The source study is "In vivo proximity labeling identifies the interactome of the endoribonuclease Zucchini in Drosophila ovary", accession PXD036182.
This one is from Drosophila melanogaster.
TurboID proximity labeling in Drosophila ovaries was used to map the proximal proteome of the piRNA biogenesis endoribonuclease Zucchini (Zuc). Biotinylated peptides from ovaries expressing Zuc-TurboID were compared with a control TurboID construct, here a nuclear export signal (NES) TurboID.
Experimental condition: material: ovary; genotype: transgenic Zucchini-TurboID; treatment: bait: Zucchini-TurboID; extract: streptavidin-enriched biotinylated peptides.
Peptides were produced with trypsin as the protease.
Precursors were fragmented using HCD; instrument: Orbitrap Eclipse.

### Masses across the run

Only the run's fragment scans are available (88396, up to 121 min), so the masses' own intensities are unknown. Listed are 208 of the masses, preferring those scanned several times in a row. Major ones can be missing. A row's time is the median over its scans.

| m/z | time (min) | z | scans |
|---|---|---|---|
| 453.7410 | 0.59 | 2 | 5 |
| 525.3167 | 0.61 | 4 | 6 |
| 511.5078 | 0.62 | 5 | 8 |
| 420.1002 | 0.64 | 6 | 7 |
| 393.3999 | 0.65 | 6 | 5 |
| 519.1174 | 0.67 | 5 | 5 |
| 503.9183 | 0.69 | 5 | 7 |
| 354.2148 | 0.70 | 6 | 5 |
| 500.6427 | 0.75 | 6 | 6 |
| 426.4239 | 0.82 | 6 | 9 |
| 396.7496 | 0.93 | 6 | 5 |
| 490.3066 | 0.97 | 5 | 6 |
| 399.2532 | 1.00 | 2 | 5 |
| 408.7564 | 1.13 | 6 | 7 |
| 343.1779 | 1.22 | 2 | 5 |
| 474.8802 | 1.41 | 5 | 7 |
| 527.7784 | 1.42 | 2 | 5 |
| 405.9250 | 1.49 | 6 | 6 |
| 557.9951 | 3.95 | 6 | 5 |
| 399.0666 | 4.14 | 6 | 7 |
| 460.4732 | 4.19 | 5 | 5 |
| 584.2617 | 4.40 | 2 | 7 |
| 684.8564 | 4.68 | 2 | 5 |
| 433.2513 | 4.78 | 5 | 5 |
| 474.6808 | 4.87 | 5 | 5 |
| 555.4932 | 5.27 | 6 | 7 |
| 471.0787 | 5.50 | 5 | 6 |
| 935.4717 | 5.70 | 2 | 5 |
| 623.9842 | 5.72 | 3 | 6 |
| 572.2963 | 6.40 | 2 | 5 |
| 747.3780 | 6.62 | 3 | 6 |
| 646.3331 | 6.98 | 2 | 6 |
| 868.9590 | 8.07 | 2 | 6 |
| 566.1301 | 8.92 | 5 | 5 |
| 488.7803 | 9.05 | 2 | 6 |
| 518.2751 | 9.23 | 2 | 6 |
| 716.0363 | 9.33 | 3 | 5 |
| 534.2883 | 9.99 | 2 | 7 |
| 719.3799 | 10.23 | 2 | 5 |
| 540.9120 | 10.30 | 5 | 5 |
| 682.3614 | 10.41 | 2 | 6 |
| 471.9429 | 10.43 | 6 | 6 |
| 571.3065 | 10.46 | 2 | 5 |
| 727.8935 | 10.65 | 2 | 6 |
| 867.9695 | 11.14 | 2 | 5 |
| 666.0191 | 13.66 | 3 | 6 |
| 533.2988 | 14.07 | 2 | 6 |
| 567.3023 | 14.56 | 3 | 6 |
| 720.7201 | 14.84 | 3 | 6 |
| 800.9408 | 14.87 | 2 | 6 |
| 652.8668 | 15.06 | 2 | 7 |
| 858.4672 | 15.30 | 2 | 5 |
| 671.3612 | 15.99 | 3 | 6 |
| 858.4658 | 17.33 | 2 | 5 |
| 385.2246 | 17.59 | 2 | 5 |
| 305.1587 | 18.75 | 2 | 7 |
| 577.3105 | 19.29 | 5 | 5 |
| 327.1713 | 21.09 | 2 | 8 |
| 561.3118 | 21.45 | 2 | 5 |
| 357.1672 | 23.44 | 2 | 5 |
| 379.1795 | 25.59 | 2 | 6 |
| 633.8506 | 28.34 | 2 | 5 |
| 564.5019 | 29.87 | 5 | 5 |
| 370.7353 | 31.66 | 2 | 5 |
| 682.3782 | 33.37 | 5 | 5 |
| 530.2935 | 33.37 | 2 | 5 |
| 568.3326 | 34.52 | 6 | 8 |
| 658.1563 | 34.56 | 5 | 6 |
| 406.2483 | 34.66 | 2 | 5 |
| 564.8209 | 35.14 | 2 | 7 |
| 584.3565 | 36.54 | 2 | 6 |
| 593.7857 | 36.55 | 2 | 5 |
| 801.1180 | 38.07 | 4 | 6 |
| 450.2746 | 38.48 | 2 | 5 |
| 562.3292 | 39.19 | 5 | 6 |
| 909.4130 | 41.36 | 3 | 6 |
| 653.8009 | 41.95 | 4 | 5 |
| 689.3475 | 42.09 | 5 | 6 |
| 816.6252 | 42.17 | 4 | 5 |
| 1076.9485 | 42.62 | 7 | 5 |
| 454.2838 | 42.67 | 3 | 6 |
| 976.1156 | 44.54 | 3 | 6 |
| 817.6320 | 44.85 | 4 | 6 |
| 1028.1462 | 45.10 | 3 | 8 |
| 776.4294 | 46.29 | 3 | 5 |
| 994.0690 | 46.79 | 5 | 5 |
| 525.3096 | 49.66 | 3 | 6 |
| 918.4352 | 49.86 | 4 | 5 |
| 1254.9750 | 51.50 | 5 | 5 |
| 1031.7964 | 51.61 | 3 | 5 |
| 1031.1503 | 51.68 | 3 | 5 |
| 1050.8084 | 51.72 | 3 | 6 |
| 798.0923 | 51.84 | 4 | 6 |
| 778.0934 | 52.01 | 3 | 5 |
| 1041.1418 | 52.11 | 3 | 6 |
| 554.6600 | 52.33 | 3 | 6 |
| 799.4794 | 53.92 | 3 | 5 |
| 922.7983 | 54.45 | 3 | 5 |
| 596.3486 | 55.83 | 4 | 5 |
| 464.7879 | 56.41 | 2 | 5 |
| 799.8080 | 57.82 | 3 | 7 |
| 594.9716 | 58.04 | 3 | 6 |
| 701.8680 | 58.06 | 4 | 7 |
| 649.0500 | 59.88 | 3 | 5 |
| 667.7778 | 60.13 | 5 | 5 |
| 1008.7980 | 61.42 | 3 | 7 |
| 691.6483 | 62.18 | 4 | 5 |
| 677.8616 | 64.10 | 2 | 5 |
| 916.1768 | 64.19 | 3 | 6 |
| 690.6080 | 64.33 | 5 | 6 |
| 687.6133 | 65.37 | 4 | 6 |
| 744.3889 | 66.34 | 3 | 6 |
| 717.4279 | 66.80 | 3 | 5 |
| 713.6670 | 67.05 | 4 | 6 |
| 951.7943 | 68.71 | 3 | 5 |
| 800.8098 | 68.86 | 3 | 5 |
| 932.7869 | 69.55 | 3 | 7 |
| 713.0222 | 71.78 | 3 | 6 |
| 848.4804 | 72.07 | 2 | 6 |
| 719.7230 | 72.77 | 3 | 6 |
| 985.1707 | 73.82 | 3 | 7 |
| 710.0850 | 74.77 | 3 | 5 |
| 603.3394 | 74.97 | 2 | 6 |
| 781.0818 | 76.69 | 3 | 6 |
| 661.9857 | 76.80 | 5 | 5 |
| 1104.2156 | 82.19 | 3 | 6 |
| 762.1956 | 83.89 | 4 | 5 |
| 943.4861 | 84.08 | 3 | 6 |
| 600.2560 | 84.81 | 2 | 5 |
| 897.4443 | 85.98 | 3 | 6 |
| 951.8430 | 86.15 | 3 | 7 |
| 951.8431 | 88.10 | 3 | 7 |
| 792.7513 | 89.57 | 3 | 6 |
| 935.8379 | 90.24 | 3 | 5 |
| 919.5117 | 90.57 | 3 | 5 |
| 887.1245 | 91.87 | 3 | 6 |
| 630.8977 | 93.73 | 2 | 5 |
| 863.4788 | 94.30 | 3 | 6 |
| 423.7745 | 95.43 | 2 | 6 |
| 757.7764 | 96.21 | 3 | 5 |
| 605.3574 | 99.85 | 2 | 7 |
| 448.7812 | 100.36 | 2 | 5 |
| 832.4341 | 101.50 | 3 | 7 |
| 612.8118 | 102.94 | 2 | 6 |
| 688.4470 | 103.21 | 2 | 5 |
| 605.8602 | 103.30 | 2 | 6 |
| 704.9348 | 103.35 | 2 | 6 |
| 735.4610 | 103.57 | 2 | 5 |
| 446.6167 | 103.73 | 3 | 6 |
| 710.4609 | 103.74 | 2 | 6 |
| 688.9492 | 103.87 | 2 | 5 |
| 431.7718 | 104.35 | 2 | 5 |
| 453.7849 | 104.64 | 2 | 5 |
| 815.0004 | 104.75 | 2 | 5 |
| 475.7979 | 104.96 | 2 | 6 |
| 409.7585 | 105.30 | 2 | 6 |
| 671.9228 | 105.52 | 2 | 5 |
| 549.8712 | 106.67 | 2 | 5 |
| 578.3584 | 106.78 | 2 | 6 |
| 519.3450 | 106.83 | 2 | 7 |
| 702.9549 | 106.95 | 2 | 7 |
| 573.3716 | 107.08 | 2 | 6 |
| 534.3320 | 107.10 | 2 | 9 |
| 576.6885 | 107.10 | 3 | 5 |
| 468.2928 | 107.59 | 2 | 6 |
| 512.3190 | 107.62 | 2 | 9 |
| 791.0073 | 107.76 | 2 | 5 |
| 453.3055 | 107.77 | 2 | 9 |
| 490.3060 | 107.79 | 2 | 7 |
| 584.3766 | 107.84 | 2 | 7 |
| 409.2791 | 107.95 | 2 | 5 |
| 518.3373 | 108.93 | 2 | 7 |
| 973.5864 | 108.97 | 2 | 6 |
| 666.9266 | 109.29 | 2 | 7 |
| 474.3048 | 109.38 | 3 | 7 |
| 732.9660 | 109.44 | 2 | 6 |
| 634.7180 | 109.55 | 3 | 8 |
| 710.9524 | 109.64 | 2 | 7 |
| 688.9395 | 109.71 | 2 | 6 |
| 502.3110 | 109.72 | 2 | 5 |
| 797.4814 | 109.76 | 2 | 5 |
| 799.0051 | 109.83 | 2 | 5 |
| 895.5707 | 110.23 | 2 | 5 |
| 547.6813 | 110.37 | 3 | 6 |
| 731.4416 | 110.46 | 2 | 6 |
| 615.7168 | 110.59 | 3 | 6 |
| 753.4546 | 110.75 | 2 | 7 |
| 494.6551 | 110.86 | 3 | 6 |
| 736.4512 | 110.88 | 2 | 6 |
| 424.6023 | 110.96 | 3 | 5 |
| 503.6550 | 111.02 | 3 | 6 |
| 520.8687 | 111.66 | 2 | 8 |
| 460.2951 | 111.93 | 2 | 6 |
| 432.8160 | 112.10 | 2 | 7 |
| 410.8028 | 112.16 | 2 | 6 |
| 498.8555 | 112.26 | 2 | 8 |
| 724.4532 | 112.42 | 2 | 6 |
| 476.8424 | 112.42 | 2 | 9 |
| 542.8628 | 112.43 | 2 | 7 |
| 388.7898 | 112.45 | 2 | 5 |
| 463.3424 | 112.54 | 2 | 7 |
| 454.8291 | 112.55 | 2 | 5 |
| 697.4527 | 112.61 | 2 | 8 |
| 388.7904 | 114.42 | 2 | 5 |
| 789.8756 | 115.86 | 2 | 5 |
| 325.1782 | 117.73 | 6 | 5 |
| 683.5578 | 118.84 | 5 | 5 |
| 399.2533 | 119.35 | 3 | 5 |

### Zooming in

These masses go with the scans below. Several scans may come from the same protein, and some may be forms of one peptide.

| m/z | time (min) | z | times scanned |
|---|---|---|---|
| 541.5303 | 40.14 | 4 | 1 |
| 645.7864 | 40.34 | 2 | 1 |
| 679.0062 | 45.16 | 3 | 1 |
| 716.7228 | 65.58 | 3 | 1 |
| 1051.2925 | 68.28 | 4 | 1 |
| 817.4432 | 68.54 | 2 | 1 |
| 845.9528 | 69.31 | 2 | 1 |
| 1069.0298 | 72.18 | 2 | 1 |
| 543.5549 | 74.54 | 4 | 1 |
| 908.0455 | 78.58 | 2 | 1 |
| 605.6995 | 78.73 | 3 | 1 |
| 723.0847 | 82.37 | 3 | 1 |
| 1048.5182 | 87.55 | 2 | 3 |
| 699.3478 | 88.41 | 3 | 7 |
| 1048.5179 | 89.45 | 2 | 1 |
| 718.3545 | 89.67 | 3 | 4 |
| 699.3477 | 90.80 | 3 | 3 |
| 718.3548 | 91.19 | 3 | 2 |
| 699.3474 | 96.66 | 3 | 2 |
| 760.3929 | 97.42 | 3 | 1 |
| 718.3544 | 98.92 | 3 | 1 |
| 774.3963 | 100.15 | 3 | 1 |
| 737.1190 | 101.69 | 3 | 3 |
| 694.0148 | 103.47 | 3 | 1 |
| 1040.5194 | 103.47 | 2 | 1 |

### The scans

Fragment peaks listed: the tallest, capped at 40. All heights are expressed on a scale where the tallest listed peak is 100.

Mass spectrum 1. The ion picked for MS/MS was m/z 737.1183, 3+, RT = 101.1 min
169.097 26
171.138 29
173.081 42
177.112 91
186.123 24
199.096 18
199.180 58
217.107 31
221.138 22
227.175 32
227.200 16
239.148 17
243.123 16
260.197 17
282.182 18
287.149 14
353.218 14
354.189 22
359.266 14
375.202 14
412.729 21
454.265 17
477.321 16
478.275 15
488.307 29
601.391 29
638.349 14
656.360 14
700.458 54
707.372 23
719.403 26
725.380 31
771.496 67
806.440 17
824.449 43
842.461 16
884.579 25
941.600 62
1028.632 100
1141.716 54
Fragment matches: {"y(2) +IK": 260.197, "y(3) +V": 359.266, "y(4) +E": 488.307, "y(5) +L": 601.391, "y(6) +V": 700.458, "y(7) +A": 771.496, "y(8) +L": 884.579, "y(9) +G": 941.600, "y(10) +S": 1028.632, "y(11) +L": 1141.716, "b(2) +II": 227.175, "a(2)": 199.180, "int PA": 169.097, "int IPA": 282.182, "int PAIA": 353.218, "int PAIAT": 454.265}
Top candidate: IIPAIATTTSVLSGLAVLEVIK
ID confidence: 99%
Not ruled out: nothing close
Protein: E1 ubiquitin-activating enzyme (Uba1, Q8T0L3)

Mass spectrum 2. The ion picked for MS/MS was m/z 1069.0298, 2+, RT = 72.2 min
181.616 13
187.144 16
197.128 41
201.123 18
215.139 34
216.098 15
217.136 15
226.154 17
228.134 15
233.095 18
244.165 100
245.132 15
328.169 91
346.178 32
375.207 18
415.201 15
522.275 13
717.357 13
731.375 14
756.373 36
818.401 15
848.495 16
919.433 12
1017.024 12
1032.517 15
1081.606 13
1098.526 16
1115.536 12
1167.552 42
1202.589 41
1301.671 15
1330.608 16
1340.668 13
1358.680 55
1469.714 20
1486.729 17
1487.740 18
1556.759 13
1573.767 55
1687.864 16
Fragment matches: none made
Top candidate: not identified

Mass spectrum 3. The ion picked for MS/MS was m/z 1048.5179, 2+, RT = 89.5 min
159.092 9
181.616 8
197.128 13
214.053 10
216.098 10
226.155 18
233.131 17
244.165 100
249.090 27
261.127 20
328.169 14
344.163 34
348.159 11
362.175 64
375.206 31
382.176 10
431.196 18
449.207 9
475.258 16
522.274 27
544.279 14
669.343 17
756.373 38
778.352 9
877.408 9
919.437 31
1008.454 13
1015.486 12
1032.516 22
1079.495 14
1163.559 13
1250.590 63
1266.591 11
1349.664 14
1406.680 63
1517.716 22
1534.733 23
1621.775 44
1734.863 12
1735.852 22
Fragment matches: {"y(2) +PK": 244.165, "y(3) +M": 375.206, "y(4) +F": 522.274, "y(5) +F": 669.343, "y(6) +S": 756.373, "y(7) +Y": 919.437, "y(8) +L": 1032.516, "y(9) +M": 1163.559, "y(10) +S": 1250.590, "y(11) +V": 1349.664, "y(12) +G": 1406.680, "y(13) +Q": 1534.733, "y(14) +S": 1621.775, "y(15) +L": 1734.863, "b(3) +ITM(ox)": 362.175, "b(4) +L": 475.258, "y(2)-18": 226.155, "y(8)-17": 1015.486, "y(13)-17": 1517.716, "b(2)-18": 197.128, "b(3)-18": 344.163, "b(5)-18": 544.279, "int SQ": 216.098, "int M(ox)L-28": 233.131, "int TM(ox)": 249.090, "int M(ox)L": 261.127, "int M(ox)LS": 348.159, "int SFF": 382.176, "int TM(ox)LS": 449.207, "y(15) isotope": 1735.852}
Top candidate: ITM(ox)LSQGVSMLYSFFMPK
ID confidence: 99%
Not ruled out: nothing close
Protein: E1 ubiquitin-activating enzyme (Uba1, Q8T0L3)

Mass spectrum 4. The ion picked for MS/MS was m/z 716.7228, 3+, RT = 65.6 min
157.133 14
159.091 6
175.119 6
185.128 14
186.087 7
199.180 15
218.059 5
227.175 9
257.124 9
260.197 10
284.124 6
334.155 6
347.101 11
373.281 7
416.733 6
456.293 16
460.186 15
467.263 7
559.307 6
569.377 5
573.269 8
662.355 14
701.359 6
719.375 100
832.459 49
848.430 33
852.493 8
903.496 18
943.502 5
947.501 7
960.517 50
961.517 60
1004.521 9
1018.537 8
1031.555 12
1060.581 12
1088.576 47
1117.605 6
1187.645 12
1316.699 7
Fragment matches: {"y(2) +LK": 260.197, "y(3) +L": 373.281, "y(5) +C(cam)E": 662.355, "y(6) +G": 719.375, "y(7) +I": 832.459, "y(7)^2+": 416.733, "y(8) +A": 903.496, "y(9) +G": 960.517, "y(10) +A": 1031.555, "y(11) +G": 1088.576, "y(12) +V": 1187.645, "b(2) +LA": 185.128, "b(6)": 701.359, "b(7) +F": 848.430, "b(8) +I": 961.517, "b(9) +V": 1060.581, "b(10) +G": 1117.605, "b(10)^2+": 559.307, "b(13) +AGA": 1316.699, "b(8)-18": 943.502, "a(2)": 157.133, "int GAG": 186.087, "int LL-28": 199.180, "int GC(cam)": 218.059, "int LL": 227.175, "int GAGA": 257.124, "int WF": 334.155, "int GC(cam)E": 347.101, "int IGC(cam)E": 460.186, "imm(W)": 159.091}
Top candidate: LADSKWFIVGAGAIGC(cam)ELLK
ID confidence: 99%
Not ruled out: nothing close
Protein: E1 ubiquitin-activating enzyme (Uba1, Q8T0L3)

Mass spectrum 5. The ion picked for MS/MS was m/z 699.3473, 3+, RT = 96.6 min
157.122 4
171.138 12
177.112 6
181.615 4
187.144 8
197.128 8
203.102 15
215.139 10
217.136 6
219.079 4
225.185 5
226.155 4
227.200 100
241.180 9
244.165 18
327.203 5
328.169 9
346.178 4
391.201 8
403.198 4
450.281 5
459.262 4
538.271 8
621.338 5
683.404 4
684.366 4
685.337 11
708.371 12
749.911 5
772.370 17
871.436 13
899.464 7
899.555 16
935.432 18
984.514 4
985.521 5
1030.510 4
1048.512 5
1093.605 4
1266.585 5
Fragment matches: {"y(2) +PK": 244.165, "y(3) +M(ox)": 391.201, "y(4) +F": 538.271, "y(5) +F": 685.337, "y(6) +S": 772.370, "y(7) +Y": 935.432, "y(10) +SML": 1266.585, "b(2) +IT": 215.139, "b(3) +M": 346.178, "b(4) +L": 459.262, "b(10)": 1048.512, "y(2)-18": 226.155, "y(3)-64": 327.203, "y(5)-64": 621.338, "y(6)-64": 708.371, "y(7)-64": 871.436, "y(8)-64": 984.514, "b(2)-18": 197.128, "b(3)-18": 328.169, "b(9)-18": 899.464, "b(10)-18": 1030.510, "a(2)": 187.144, "y(8)-64 isotope": 985.521}
Top candidate: ITMLSQGVSMLYSFFM(ox)PK
ID confidence: 99%
Not ruled out: nothing close
Protein: E1 ubiquitin-activating enzyme (Uba1, Q8T0L3)

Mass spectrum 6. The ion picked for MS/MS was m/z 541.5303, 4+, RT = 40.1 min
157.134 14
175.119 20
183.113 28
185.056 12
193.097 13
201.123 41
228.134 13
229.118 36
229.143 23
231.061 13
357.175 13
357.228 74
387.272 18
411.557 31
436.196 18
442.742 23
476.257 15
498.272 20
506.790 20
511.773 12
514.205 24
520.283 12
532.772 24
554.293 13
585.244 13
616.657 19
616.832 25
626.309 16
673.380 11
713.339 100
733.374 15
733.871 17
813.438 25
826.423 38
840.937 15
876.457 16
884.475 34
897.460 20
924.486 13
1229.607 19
Fragment matches: {"y(4)": 626.309, "y(5) +S": 713.339, "y(5)^2+": 357.175, "y(6) +L": 826.423, "y(7) +A": 897.460, "y(10) +AFN": 1229.607, "y(12)^2+ +HV": 733.374, "y(16)^2+": 924.486, "y(16)^3+": 616.657, "b(2) +LD": 229.118, "a(2)": 201.123, "y(12)^2+ isotope": 733.871}
Top candidate: LDSPATLHVAFNALSC(cam)YRK
ID confidence: 90%
Not ruled out: nothing close
Protein: E1 ubiquitin-activating enzyme (Uba1, Q8T0L3)

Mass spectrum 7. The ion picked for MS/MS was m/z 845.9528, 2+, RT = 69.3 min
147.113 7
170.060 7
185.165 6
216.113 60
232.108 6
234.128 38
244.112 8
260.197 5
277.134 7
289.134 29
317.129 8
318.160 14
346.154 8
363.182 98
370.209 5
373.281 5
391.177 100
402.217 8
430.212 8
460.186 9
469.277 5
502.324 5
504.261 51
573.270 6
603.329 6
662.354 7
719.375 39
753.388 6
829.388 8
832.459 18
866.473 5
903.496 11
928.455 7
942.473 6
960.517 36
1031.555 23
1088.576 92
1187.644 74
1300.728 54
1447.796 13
Compared with scan 4, this peptide measures about 457.26 Da lighter. Shared peaks include that scan's y(5), y(6), y(7), y(8), y(9), y(10), y(11) and y(12). Shifted by that mass: that scan's b(7) to 391.177 (b(2) here), b(8) to 504.261 (b(3) here), b(9) to 603.329 (b(4) here).
Fragment matches: {"y(1) +K": 147.113, "y(2) +L": 260.197, "y(3) +L": 373.281, "y(4) +E": 502.324, "y(5) +C(cam)": 662.354, "y(6) +G": 719.375, "y(7) +I": 832.459, "y(8) +A": 903.496, "y(9) +G": 960.517, "y(10) +A": 1031.555, "y(11) +G": 1088.576, "y(12) +V": 1187.644, "y(13) +I": 1300.728, "y(14) +F": 1447.796, "b(2) +(cam)-WF": 391.177, "b(3) +I": 504.261, "b(4) +V": 603.329, "a(1)": 216.113, "a(2)": 363.182, "int IGC(cam)E": 460.186}
Top candidate: (cam)-WFIVGAGAIGC(cam)ELLK
ID confidence: 90%
Not ruled out: nothing close
Protein: E1 ubiquitin-activating enzyme (Uba1, Q8T0L3)

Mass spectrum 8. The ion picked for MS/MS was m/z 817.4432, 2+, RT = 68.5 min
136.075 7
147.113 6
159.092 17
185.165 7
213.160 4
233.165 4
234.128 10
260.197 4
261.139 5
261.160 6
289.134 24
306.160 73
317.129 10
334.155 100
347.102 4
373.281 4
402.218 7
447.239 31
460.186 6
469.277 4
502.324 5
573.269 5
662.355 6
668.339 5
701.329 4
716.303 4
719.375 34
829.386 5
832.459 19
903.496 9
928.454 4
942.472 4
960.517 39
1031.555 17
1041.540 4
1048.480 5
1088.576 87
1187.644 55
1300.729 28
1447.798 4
Relative to scan 7, this peptide measures about 57.02 Da lighter. Recurring here: that scan's y(7), y(8), y(9), y(10), y(11), y(12), y(13) and y(14). Shifted by that mass: scan 7's b(2) to 334.155, b(3) to 447.239.
Fragment matches: {"y(1) +K": 147.113, "y(2) +L": 260.197, "y(3) +L": 373.281, "y(4) +E": 502.324, "y(5) +C(cam)": 662.355, "y(6) +G": 719.375, "y(7) +I": 832.459, "y(8) +A": 903.496, "y(9) +G": 960.517, "y(10) +A": 1031.555, "y(11) +G": 1088.576, "y(12) +V": 1187.644, "y(13) +I": 1300.729, "y(14) +F": 1447.798, "b(2) +WF": 334.155, "b(3) +I": 447.239, "a(2)": 306.160, "int IV-28": 185.165, "int IV": 213.160, "int FI-28": 233.165, "int FI": 261.160, "int GC(cam)E": 347.102, "int IGC(cam)E": 460.186, "imm(W)": 159.092}
Top candidate: WFIVGAGAIGC(cam)ELLK
ID confidence: 99%
Not ruled out: nothing close
Protein: E1 ubiquitin-activating enzyme (Uba1, Q8T0L3)

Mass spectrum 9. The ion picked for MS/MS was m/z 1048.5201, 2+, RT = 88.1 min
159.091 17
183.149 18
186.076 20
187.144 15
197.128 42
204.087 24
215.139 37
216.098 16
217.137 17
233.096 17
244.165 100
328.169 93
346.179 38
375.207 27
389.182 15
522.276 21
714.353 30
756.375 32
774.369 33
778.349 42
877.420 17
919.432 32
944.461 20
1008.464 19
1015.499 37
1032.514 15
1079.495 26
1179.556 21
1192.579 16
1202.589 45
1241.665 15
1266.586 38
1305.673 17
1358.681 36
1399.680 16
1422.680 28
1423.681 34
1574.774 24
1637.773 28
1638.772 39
The same precursor as scan 3. A modification may sit on another residue here, which would move the fragments between the two sites. The peaks in common include scan 3's y(2), y(3), y(4), y(6), y(7) and y(8).
Fragment matches: {"y(2) +PK": 244.165, "y(3) +M": 375.207, "y(4) +F": 522.276, "y(6) +SF": 756.375, "y(7) +Y": 919.432, "y(8) +L": 1032.514, "y(9) +M(ox)": 1179.556, "y(10) +S": 1266.586, "y(12) +GV": 1422.680, "y(14) +SQ": 1637.773, "b(2) +IT": 215.139, "b(3) +M": 346.179, "b(14)": 1574.774, "y(8)-17": 1015.499, "y(10)-64": 1202.589, "y(12)-64": 1358.681, "b(2)-18": 197.128, "b(3)-18": 328.169, "b(7)-17": 714.353, "a(2)": 187.144, "int SQ": 216.098, "int TM": 233.096, "y(12) isotope": 1423.681, "y(14) isotope": 1638.772}
Top candidate: ITMLSQGVSM(ox)LYSFFMPK
ID confidence: 99%
Not ruled out: nothing close
Protein: E1 ubiquitin-activating enzyme (Uba1, Q8T0L3)

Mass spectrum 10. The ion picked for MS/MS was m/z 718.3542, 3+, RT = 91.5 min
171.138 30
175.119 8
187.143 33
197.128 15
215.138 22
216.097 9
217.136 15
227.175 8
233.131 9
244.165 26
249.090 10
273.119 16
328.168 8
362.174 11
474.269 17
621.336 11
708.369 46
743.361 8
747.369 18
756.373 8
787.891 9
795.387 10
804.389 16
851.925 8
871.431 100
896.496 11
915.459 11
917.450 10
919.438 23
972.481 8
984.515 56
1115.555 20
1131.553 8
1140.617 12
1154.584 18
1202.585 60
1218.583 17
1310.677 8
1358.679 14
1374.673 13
Fragment matches: none made
Top candidate: no reliable match

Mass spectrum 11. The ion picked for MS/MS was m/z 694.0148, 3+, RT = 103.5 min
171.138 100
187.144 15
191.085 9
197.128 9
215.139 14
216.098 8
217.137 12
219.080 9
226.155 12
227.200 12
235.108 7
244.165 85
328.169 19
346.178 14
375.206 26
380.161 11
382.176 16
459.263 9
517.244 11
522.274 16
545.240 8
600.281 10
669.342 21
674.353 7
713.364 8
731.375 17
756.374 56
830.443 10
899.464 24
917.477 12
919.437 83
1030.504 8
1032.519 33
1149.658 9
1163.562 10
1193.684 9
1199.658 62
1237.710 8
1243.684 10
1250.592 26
Relative to scan 5, this peptide measures about 16.00 Da lighter. Shared peaks include scan 5's b(2), b(3), b(4) and y(2). Shifted by that mass: that scan's y(3) to 375.206, y(4) to 522.274, y(5) to 669.342, y(6) to 756.374, y(7) to 919.437.
Fragment matches: {"y(2) +PK": 244.165, "y(3) +M": 375.206, "y(4) +F": 522.274, "y(5) +F": 669.342, "y(6) +S": 756.374, "y(7) +Y": 919.437, "y(8) +L": 1032.519, "y(9) +M": 1163.562, "y(10) +S": 1250.592, "b(2) +IT": 215.139, "b(3) +M": 346.178, "b(4) +L": 459.263, "b(6) +SQ": 674.353, "b(7) +G": 731.375, "b(8) +V": 830.443, "b(9) +S": 917.477, "y(2)-18": 226.155, "b(2)-18": 197.128, "b(3)-18": 328.169, "b(7)-18": 713.364, "b(9)-18": 899.464, "b(10)-18": 1030.504, "a(2)": 187.144, "int SM-28": 191.085, "int SQ": 216.098, "int SM": 219.080, "int SF": 235.108, "int SFF": 382.176, "int YSFF": 545.240}
Top candidate: ITMLSQGVSMLYSFFMPK
ID confidence: 99%
Not ruled out: nothing close
Protein: E1 ubiquitin-activating enzyme (Uba1, Q8T0L3)

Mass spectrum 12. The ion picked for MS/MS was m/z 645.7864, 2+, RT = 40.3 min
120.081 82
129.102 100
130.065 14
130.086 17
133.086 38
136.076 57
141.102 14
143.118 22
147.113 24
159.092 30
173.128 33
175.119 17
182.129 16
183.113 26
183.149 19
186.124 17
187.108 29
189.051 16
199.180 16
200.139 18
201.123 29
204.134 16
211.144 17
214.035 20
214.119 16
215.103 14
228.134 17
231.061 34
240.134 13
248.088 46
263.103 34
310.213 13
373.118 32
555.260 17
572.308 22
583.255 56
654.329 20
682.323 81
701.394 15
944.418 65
Fragment matches: {"y(2) +ND": 248.088, "b(3) +C(cam)PD": 373.118, "b(5) +PL": 583.255, "b(6) +V": 682.323, "b(8) +FD": 944.418, "y(2)-17": 231.061, "a(5)": 555.260, "a(6)": 654.329, "int PLV": 310.213, "int PLVFD": 572.308, "imm(F)": 120.081}
Top candidate: C(cam)PDPLVFDVND
ID confidence: 99%
Not ruled out: nothing close
Protein: E1 ubiquitin-activating enzyme (Uba1, Q8T0L3)

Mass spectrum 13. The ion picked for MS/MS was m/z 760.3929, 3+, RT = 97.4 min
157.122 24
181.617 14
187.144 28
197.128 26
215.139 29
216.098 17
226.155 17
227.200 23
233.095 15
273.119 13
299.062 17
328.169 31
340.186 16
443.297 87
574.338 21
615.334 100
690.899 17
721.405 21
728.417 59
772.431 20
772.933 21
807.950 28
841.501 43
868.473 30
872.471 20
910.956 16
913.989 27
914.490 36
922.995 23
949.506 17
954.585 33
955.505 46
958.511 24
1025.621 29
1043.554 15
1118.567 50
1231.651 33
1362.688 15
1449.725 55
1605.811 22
Against scan 11, the neutral mass is about 199.13 Da heavier. Recurring here: scan 11's b(2). Shifted by that mass: scan 11's y(2) to 443.297 (y(4) here), y(3) to 574.338 (y(5) here), y(4) to 721.405 (y(6) here), y(5) to 868.473 (y(7) here), y(6) to 955.505 (y(8) here).
Fragment matches: {"y(4)": 443.297, "y(5) +M": 574.338, "y(6) +F": 721.405, "y(7) +F": 868.473, "y(8) +S": 955.505, "y(9) +Y": 1118.567, "y(10) +L": 1231.651, "y(11) +M": 1362.688, "y(12) +S": 1449.725, "y(14) +GV": 1605.811, "y(16)^2+ +SQ": 910.956, "b(2) +IT": 215.139, "b(2)-18": 197.128, "b(3)-18": 328.169, "a(2)": 187.144, "int SQ": 216.098, "int PK": 226.155, "int TM": 233.095, "int SQG": 273.119}
Top candidate: ITMLSQGVSMLYSFFMPKAK
ID confidence: 99%
Not ruled out: nothing close
Protein: E1 ubiquitin-activating enzyme (Uba1, Q8T0L3)
Another precursor seems to contribute: DTALKAGQRIVNLYAETAVALLLPELEK (4+), giving y(5) 615.334, y(6) 728.417, y(7) 841.501, y(8) 954.585, y(9) 1025.621

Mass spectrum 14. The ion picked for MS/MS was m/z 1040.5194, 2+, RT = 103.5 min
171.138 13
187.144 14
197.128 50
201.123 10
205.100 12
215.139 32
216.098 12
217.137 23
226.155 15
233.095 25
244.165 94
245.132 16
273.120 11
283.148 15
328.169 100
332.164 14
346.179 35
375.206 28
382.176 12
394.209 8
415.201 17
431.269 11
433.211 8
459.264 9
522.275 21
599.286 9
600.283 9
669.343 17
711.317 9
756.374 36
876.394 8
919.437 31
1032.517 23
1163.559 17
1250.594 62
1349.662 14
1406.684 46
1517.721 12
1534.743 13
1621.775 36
The same neutral mass as scan 11, in a different charge state and at about the same time. The peaks in common include that scan's y(3), y(4), y(5), y(6), y(7), y(8), y(9) and y(10).
Fragment matches: {"y(2) +PK": 244.165, "y(3) +M": 375.206, "y(4) +F": 522.275, "y(5) +F": 669.343, "y(6) +S": 756.374, "y(7) +Y": 919.437, "y(8) +L": 1032.517, "y(9) +M": 1163.559, "y(10) +S": 1250.594, "y(11) +V": 1349.662, "y(12) +G": 1406.684, "y(13) +Q": 1534.743, "y(14) +S": 1621.775, "b(2) +IT": 215.139, "b(3) +M": 346.179, "b(4) +L": 459.264, "y(2)-18": 226.155, "y(13)-17": 1517.721, "b(2)-18": 197.128, "b(3)-18": 328.169, "a(2)": 187.144, "a(4)": 431.269, "int LS": 201.123, "int TM-28": 205.100, "int SQ": 216.098, "int ML-28": 217.137, "int TM": 233.095, "int ML": 245.132, "int SQG": 273.120, "int MLS": 332.164, "int SFF": 382.176, "int TMLS": 433.211}
Top candidate: ITMLSQGVSMLYSFFMPK
ID confidence: 99%
Not ruled out: nothing close
Protein: E1 ubiquitin-activating enzyme (Uba1, Q8T0L3)

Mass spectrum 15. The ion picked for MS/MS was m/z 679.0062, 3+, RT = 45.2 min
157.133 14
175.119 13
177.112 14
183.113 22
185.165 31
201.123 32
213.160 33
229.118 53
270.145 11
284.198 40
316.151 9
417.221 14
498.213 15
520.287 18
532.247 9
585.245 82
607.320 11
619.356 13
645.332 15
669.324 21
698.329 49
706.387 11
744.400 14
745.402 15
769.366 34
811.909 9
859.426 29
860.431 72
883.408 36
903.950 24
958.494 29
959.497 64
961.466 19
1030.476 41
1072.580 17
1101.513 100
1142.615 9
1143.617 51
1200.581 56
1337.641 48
Against scan 6, the neutral mass is about 128.10 Da lighter. Recurring here: scan 6's b(2). Moved by the same mass: that scan's y(4) to 498.213 (y(3) here), y(5) to 585.245 (y(4) here), y(6) to 698.329 (y(5) here), y(7) to 769.366 (y(6) here), y(10) to 1101.513 (y(9) here).
Fragment matches: {"y(1) +R": 175.119, "y(3) +C(cam)Y": 498.213, "y(4) +S": 585.245, "y(5) +L": 698.329, "y(6) +A": 769.366, "y(7) +N": 883.408, "y(8) +F": 1030.476, "y(9) +A": 1101.513, "y(10) +V": 1200.581, "y(11) +H": 1337.641, "y(11)^2+": 669.324, "y(14)^2+ +ATL": 811.909, "y(15)^2+ +P": 860.431, "y(16)^2+ +S": 903.950, "y(17)^2+ +D": 961.466, "b(2) +LD": 229.118, "b(3) +S": 316.151, "a(2)": 201.123, "int PAT": 270.145, "int PATLH": 520.287, "int PATLHV": 619.356}
Top candidate: LDSPATLHVAFNALSC(cam)YR
ID confidence: 99%
Not ruled out: nothing close
Protein: E1 ubiquitin-activating enzyme (Uba1, Q8T0L3)

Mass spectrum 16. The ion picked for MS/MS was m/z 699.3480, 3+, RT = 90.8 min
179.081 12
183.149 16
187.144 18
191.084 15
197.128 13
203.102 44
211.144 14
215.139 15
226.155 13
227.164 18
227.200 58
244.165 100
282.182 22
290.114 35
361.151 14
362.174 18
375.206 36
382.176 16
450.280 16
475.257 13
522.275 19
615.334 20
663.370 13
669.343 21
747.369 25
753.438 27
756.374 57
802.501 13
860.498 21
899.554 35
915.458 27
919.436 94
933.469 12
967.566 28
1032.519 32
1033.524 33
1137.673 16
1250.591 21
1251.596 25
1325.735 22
Same neutral mass as scan 3, in a different charge state. Shared peaks include scan 3's y(2), y(3), y(4), y(5), y(6), y(7), y(8) and y(10).
Fragment matches: {"y(2) +PK": 244.165, "y(3) +M": 375.206, "y(4) +F": 522.275, "y(5) +F": 669.343, "y(6) +S": 756.374, "y(7) +Y": 919.436, "y(8) +L": 1032.519, "y(10) +SM": 1250.591, "b(2) +IT": 215.139, "b(3) +M(ox)": 362.174, "b(4) +L": 475.257, "b(7) +SQG": 747.369, "b(9) +VS": 933.469, "y(2)-18": 226.155, "b(2)-18": 197.128, "b(9)-18": 915.458, "a(2)": 187.144, "int SFF": 382.176, "y(8) isotope": 1033.524, "y(10) isotope": 1251.596}
Top candidate: ITM(ox)LSQGVSMLYSFFMPK
ID confidence: 99%
Not ruled out: nothing close
Protein: E1 ubiquitin-activating enzyme (Uba1, Q8T0L3)

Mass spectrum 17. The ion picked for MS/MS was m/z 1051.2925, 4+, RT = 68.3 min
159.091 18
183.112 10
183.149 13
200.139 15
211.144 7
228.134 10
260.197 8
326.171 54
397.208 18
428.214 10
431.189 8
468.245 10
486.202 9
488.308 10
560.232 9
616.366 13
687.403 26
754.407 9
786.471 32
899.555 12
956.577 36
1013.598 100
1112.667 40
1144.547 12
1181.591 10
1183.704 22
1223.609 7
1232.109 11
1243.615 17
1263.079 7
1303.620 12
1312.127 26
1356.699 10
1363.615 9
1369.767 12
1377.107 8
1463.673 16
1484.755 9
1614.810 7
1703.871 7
Fragment matches: {"y(2) +LK": 260.197, "y(4) +EV": 488.308, "y(5) +Q": 616.366, "y(6) +A": 687.403, "y(7) +V": 786.471, "y(8) +I": 899.555, "y(9) +G": 956.577, "y(10) +G": 1013.598, "y(11) +V": 1112.667, "y(12) +A": 1183.704, "y(14) +DA": 1369.767, "b(5)": 431.189, "b(6) +E": 560.232, "b(11)": 1144.547, "b(12) +V": 1243.615, "b(13) +L": 1356.699, "b(14) +Q": 1484.755, "b(22)^2+": 1181.591, "b(23)^2+ +T": 1232.109, "b(24)^2+ +C(cam)": 1312.127, "b(15)-17": 1614.810, "b(23)-17^2+": 1223.609, "b(24)-17^2+": 1303.620, "int PL-28": 183.149, "int AK": 200.139, "int PL": 211.144, "int AVG": 228.134, "int PLD": 326.171, "int PLDA": 397.208, "int VAQE": 428.214, "int PLDAA": 468.245, "int C(cam)PLD": 486.202}
Top candidate: ASSNAEVDEKLVLQFAKIC(cam)SGNTC(cam)PLDAAVGGIVAQEVLK
ID confidence: 99%
Not ruled out: nothing close
Protein: E1 ubiquitin-activating enzyme (Uba1, Q8T0L3)

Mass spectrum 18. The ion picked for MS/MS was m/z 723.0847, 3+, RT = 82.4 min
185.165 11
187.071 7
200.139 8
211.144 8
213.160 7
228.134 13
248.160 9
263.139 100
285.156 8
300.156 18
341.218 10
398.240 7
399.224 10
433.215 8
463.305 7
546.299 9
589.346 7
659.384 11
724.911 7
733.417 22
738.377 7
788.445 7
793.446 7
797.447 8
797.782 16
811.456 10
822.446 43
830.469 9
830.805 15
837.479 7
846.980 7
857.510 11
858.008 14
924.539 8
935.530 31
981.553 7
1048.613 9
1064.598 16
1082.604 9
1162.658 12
Fragment matches: {"y(2) +PF": 263.139, "b(2) +IP": 211.144, "b(8)": 811.456, "b(9) +L": 924.539, "b(10) +G": 981.553, "b(11) +T": 1082.604, "b(8)-18": 793.446, "b(11)-18": 1064.598, "int LGN": 285.156, "int QVI": 341.218}
Top candidate: IPLVETGTLGTLGNVQVIVPF
ID confidence: 90%
Not ruled out: nothing close
Protein: E1 ubiquitin-activating enzyme (Uba1, Q8T0L3)

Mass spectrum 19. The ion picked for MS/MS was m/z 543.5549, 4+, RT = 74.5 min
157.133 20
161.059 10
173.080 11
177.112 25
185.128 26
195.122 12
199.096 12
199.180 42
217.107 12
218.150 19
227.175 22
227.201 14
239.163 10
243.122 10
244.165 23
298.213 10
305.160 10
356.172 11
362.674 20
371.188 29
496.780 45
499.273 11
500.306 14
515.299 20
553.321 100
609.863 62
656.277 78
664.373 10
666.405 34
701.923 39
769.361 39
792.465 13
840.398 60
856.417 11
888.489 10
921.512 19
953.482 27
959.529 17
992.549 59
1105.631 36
Fragment matches: {"y(2) +AK": 218.150, "y(7)": 792.465, "y(8) +E": 921.512, "y(9) +A": 992.549, "y(9)^2+": 496.780, "y(10) +I": 1105.631, "y(10)^2+": 553.321, "y(11)^2+ +I": 609.863, "y(12)^2+ +L": 666.405, "y(13)^2+ +A": 701.923, "b(3) +FAH": 356.172, "b(6) +ENG": 656.277, "b(7) +I": 769.361, "b(8) +A": 840.398, "b(9) +L": 953.482, "int IA-28": 157.133, "int IA": 185.128, "int LI-28": 199.180, "int LI": 227.175, "int IAL": 298.213}
Top candidate: FAHENGIALIIAETRGLFAK
ID confidence: 99%
Not ruled out: nothing close
Protein: E1 ubiquitin-activating enzyme (Uba1, Q8T0L3)

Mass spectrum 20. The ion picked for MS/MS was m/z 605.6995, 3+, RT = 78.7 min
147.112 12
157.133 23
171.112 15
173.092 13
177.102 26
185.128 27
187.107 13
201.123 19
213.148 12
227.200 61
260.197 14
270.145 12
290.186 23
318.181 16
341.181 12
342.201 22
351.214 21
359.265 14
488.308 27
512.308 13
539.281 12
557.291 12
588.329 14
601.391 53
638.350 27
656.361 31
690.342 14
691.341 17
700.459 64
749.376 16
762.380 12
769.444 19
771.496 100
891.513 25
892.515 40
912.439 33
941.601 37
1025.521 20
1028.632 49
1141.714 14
Relative to scan 1, the neutral mass is about 394.26 Da lighter. Shared peaks include scan 1's y(3), y(4), y(5), y(6), y(7), y(9), y(10) and y(11).
Fragment matches: {"y(1) +K": 147.112, "y(2) +I": 260.197, "y(3) +V": 359.265, "y(4) +E": 488.308, "y(5) +L": 601.391, "y(6) +V": 700.459, "y(7) +A": 771.496, "y(9) +GL": 941.601, "y(10) +S": 1028.632, "y(11) +L": 1141.714, "b(2) +IA": 185.128, "b(6)-18": 557.291, "b(7)-18": 656.361, "b(8)-18": 769.444, "a(2)": 157.133, "int GL": 171.112, "int AT": 173.092, "int SV": 187.107, "int LS": 201.123, "int VLE": 342.201}
Top candidate: IATTTSVLSGLAVLEVIK
ID confidence: 99%
Not ruled out: nothing close
Protein: E1 ubiquitin-activating enzyme (Uba1, Q8T0L3)

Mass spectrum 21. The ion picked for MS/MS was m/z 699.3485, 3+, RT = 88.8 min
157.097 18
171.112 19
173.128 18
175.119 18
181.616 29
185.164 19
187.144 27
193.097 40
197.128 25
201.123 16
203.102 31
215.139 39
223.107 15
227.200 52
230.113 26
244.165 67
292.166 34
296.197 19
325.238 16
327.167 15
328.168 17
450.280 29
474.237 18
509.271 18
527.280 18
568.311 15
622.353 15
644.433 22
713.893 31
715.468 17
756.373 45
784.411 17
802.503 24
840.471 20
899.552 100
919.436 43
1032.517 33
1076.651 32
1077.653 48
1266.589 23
The same precursor as scan 16, but 2 min earlier. A modification may sit on another residue here, which would move the fragments between the two sites. The peaks in common include scan 16's b(2), y(2), y(6), y(7) and y(8).
Fragment matches: {"y(2) +PK": 244.165, "y(6)": 756.373, "y(7) +Y": 919.436, "y(8) +L": 1032.517, "y(10) +SM(ox)": 1266.589, "b(2) +IT": 215.139, "b(2)-18": 197.128, "b(3)-18": 328.168, "a(2)": 187.144}
Top candidate: ITMLSQGVSM(ox)LYSFFMPK
ID confidence: 90%
Not ruled out: nothing close
Protein: E1 ubiquitin-activating enzyme (Uba1, Q8T0L3)

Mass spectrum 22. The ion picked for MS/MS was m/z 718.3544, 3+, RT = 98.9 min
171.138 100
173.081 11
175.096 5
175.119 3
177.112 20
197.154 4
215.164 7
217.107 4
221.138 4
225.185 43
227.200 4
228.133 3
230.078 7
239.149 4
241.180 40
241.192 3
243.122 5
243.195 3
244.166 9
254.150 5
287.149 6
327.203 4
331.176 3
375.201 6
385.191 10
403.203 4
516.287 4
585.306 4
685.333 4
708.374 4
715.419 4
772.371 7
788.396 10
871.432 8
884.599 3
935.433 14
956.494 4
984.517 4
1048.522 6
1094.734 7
Fragment matches: {"y(2) +PK": 244.166, "y(5) +FFM(ox)": 685.333, "y(6) +S": 772.371, "y(7) +Y": 935.433, "y(8) +L": 1048.522, "b(3) +(cam)-ITM": 403.203, "b(4) +L": 516.287, "b(7) +SQG": 788.396, "y(3)-64": 327.203, "y(6)-64": 708.374, "y(7)-64": 871.432, "y(8)-64": 984.517, "b(2)-18": 254.150, "b(3)-18": 385.191, "b(5)-18": 585.306, "b(9)-18": 956.494, "a(3)": 375.201}
Top candidate: (cam)-ITMLSQGVSMLYSFFM(ox)PK
ID confidence: 40%
Not ruled out: nothing close
Protein: E1 ubiquitin-activating enzyme (Uba1, Q8T0L3), if the peptide is right

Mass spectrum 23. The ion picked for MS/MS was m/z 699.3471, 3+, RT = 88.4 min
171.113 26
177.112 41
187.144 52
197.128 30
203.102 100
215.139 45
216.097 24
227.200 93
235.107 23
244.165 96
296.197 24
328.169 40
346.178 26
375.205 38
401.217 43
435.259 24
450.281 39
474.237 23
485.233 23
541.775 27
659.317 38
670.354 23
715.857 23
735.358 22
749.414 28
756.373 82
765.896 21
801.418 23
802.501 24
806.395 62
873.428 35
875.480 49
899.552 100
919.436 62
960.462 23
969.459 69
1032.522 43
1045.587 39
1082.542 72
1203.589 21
The same precursor as scan 5, but 8 min earlier. A modification may sit on another residue here, which would move the fragments between the two sites. Shared peaks include scan 5's b(2), b(3) and y(2).
Fragment matches: {"y(2) +PK": 244.165, "y(3) +M": 375.205, "y(6) +SFF": 756.373, "y(7) +Y": 919.436, "y(8) +L": 1032.522, "b(2) +IT": 215.139, "b(3) +M": 346.178, "b(2)-18": 197.128, "b(3)-18": 328.169, "a(2)": 187.144}
Top candidate: ITMLSQGVSM(ox)LYSFFMPK
ID confidence: 90%
Not ruled out: nothing close
Protein: E1 ubiquitin-activating enzyme (Uba1, Q8T0L3)

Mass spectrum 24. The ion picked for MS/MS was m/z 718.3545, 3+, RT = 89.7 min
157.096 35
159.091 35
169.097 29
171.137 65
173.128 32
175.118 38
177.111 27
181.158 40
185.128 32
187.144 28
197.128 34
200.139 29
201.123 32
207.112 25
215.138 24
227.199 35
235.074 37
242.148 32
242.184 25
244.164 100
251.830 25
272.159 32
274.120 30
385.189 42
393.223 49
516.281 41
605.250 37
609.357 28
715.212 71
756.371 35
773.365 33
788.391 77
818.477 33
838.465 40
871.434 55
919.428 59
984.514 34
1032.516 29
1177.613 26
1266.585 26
Fragment matches: {"y(2) +PK": 244.164, "y(6)": 756.371, "y(7) +Y": 919.428, "y(8) +L": 1032.516, "y(10) +SM(ox)": 1266.585, "b(2) +(cam)-IT": 272.159, "b(4) +ML": 516.281, "b(7) +SQG": 788.391, "b(3)-18": 385.189}
Top candidate: (cam)-ITMLSQGVSM(ox)LYSFFMPK
ID confidence: 35%
Not ruled out: ITM(cam)LSQGVSM(ox)LYSFFMPK (confidence 5%)
Protein: E1 ubiquitin-activating enzyme (Uba1, Q8T0L3), if the peptide is right

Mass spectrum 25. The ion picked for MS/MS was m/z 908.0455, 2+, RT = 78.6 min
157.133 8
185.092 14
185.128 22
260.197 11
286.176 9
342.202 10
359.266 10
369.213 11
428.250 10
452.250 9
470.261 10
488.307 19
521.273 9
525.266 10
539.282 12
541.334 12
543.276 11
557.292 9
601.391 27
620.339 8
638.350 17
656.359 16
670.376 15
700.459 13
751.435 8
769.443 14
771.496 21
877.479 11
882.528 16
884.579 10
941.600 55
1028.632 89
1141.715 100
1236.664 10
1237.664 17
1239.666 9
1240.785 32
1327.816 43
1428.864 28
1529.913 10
Same neutral mass as scan 20, in a different charge state and at about the same time. The peaks in common include that scan's y(3), y(4), y(5), y(6), y(7), y(9), y(10) and y(11).
Fragment matches: {"y(2) +IK": 260.197, "y(3) +V": 359.266, "y(4) +E": 488.307, "y(5) +L": 601.391, "y(6) +V": 700.459, "y(7) +A": 771.496, "y(8) +L": 884.579, "y(9) +G": 941.600, "y(10) +S": 1028.632, "y(11) +L": 1141.715, "y(12) +V": 1240.785, "y(13) +S": 1327.816, "y(14) +T": 1428.864, "y(15) +T": 1529.913, "b(2) +IA": 185.128, "b(3) +T": 286.176, "b(4)-18": 369.213, "b(5)-18": 470.261, "b(6)-18": 557.292, "b(7)-18": 656.359, "b(8)-18": 769.443, "a(2)": 157.133, "int VLE": 342.202}
Top candidate: IATTTSVLSGLAVLEVIK
ID confidence: 99%
Not ruled out: nothing close
Protein: E1 ubiquitin-activating enzyme (Uba1, Q8T0L3)

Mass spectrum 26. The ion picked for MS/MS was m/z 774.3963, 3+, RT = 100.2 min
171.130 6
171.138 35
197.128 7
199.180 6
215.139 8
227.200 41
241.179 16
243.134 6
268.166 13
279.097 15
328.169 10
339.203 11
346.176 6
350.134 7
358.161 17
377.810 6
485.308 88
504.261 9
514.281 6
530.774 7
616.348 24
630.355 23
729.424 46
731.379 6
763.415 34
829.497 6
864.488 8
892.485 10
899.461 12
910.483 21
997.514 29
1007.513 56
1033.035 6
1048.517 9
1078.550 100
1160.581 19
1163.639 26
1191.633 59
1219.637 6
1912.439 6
Relative to scan 13, this peptide measures about 42.01 Da heavier. Recurring here: scan 13's b(2). Shifted by that mass: that scan's y(4) to 485.308, y(5) to 616.348, y(6) to 763.415, y(7) to 910.483, y(8) to 997.514.
Fragment matches: {"y(4)": 485.308, "y(5) +M": 616.348, "y(6) +F": 763.415, "y(7) +F": 910.483, "y(8) +S": 997.514, "y(9) +Y": 1160.581, "b(2) +IT": 215.139, "b(3) +M": 346.176, "b(7)": 731.379, "b(10) +VSM": 1048.517, "b(2)-18": 197.128, "b(3)-18": 328.169, "b(9)-18": 899.461, "int PK(ac)A": 339.203}
Top candidate: ITMLSQGVSMLYSFFMPK(ac)AK
ID confidence: 95%
Not ruled out: nothing close
Protein: E1 ubiquitin-activating enzyme (Uba1, Q8T0L3)

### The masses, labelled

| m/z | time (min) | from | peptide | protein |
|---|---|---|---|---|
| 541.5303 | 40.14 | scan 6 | LDSPATLHVAFNALSC(cam)YRK | Uba1 |
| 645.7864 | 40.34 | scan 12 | C(cam)PDPLVFDVND | Uba1 |
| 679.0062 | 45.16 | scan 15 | LDSPATLHVAFNALSC(cam)YR | Uba1 |
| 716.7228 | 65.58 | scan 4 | LADSKWFIVGAGAIGC(cam)ELLK | Uba1 |
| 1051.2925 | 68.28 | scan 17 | ASSNAEVDEKLVLQFAKIC(cam)SGNTC(cam)PLDAAVGGIVAQEVLK | Uba1 |
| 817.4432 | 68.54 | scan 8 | WFIVGAGAIGC(cam)ELLK | Uba1 |
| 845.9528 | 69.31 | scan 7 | (cam)-WFIVGAGAIGC(cam)ELLK | Uba1 |
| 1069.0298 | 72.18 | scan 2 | not assigned | - |
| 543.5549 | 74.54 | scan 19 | FAHENGIALIIAETRGLFAK | Uba1 |
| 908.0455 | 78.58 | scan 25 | IATTTSVLSGLAVLEVIK | Uba1 |
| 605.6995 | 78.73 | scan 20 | IATTTSVLSGLAVLEVIK | Uba1 |
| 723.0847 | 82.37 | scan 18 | IPLVETGTLGTLGNVQVIVPF | Uba1 |
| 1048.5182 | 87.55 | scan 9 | ITMLSQGVSM(ox)LYSFFMPK | Uba1 |
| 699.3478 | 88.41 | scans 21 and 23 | ITMLSQGVSM(ox)LYSFFMPK | Uba1 |
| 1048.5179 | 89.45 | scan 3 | ITM(ox)LSQGVSMLYSFFMPK | Uba1 |
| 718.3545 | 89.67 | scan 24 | (cam)-ITMLSQGVSM(ox)LYSFFMPK (only a guess) | Uba1, if the peptide is right |
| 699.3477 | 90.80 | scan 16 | ITM(ox)LSQGVSMLYSFFMPK | Uba1 |
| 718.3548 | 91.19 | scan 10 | not assigned | - |
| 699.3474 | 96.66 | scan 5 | ITMLSQGVSMLYSFFM(ox)PK | Uba1 |
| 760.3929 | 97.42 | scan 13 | ITMLSQGVSMLYSFFMPKAK | Uba1 |
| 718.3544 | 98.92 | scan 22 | (cam)-ITMLSQGVSMLYSFFM(ox)PK (only a guess) | Uba1, if the peptide is right |
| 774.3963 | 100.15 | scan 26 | ITMLSQGVSMLYSFFMPK(ac)AK | Uba1 |
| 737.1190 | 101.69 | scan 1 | IIPAIATTTSVLSGLAVLEVIK | Uba1 |
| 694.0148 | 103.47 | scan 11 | ITMLSQGVSMLYSFFMPK | Uba1 |
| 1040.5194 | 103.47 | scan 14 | ITMLSQGVSMLYSFFMPK | Uba1 |

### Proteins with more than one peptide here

- Scans 1, 3, 4, 5, 6, 7, 8, 9, 11, 12, 13, 14, 15, 16, 17, 18, 19, 20, 21, 23, 25 and 26: 12 peptides of E1 ubiquitin-activating enzyme (Uba1, Q8T0L3). These scans cover residues 323-342, 468-486, 510-549, 602-621, 728-748, 883-893, 1029-1050 and 1120-1139 of its 1191 residues. Scans 22 and 24 may belong here too.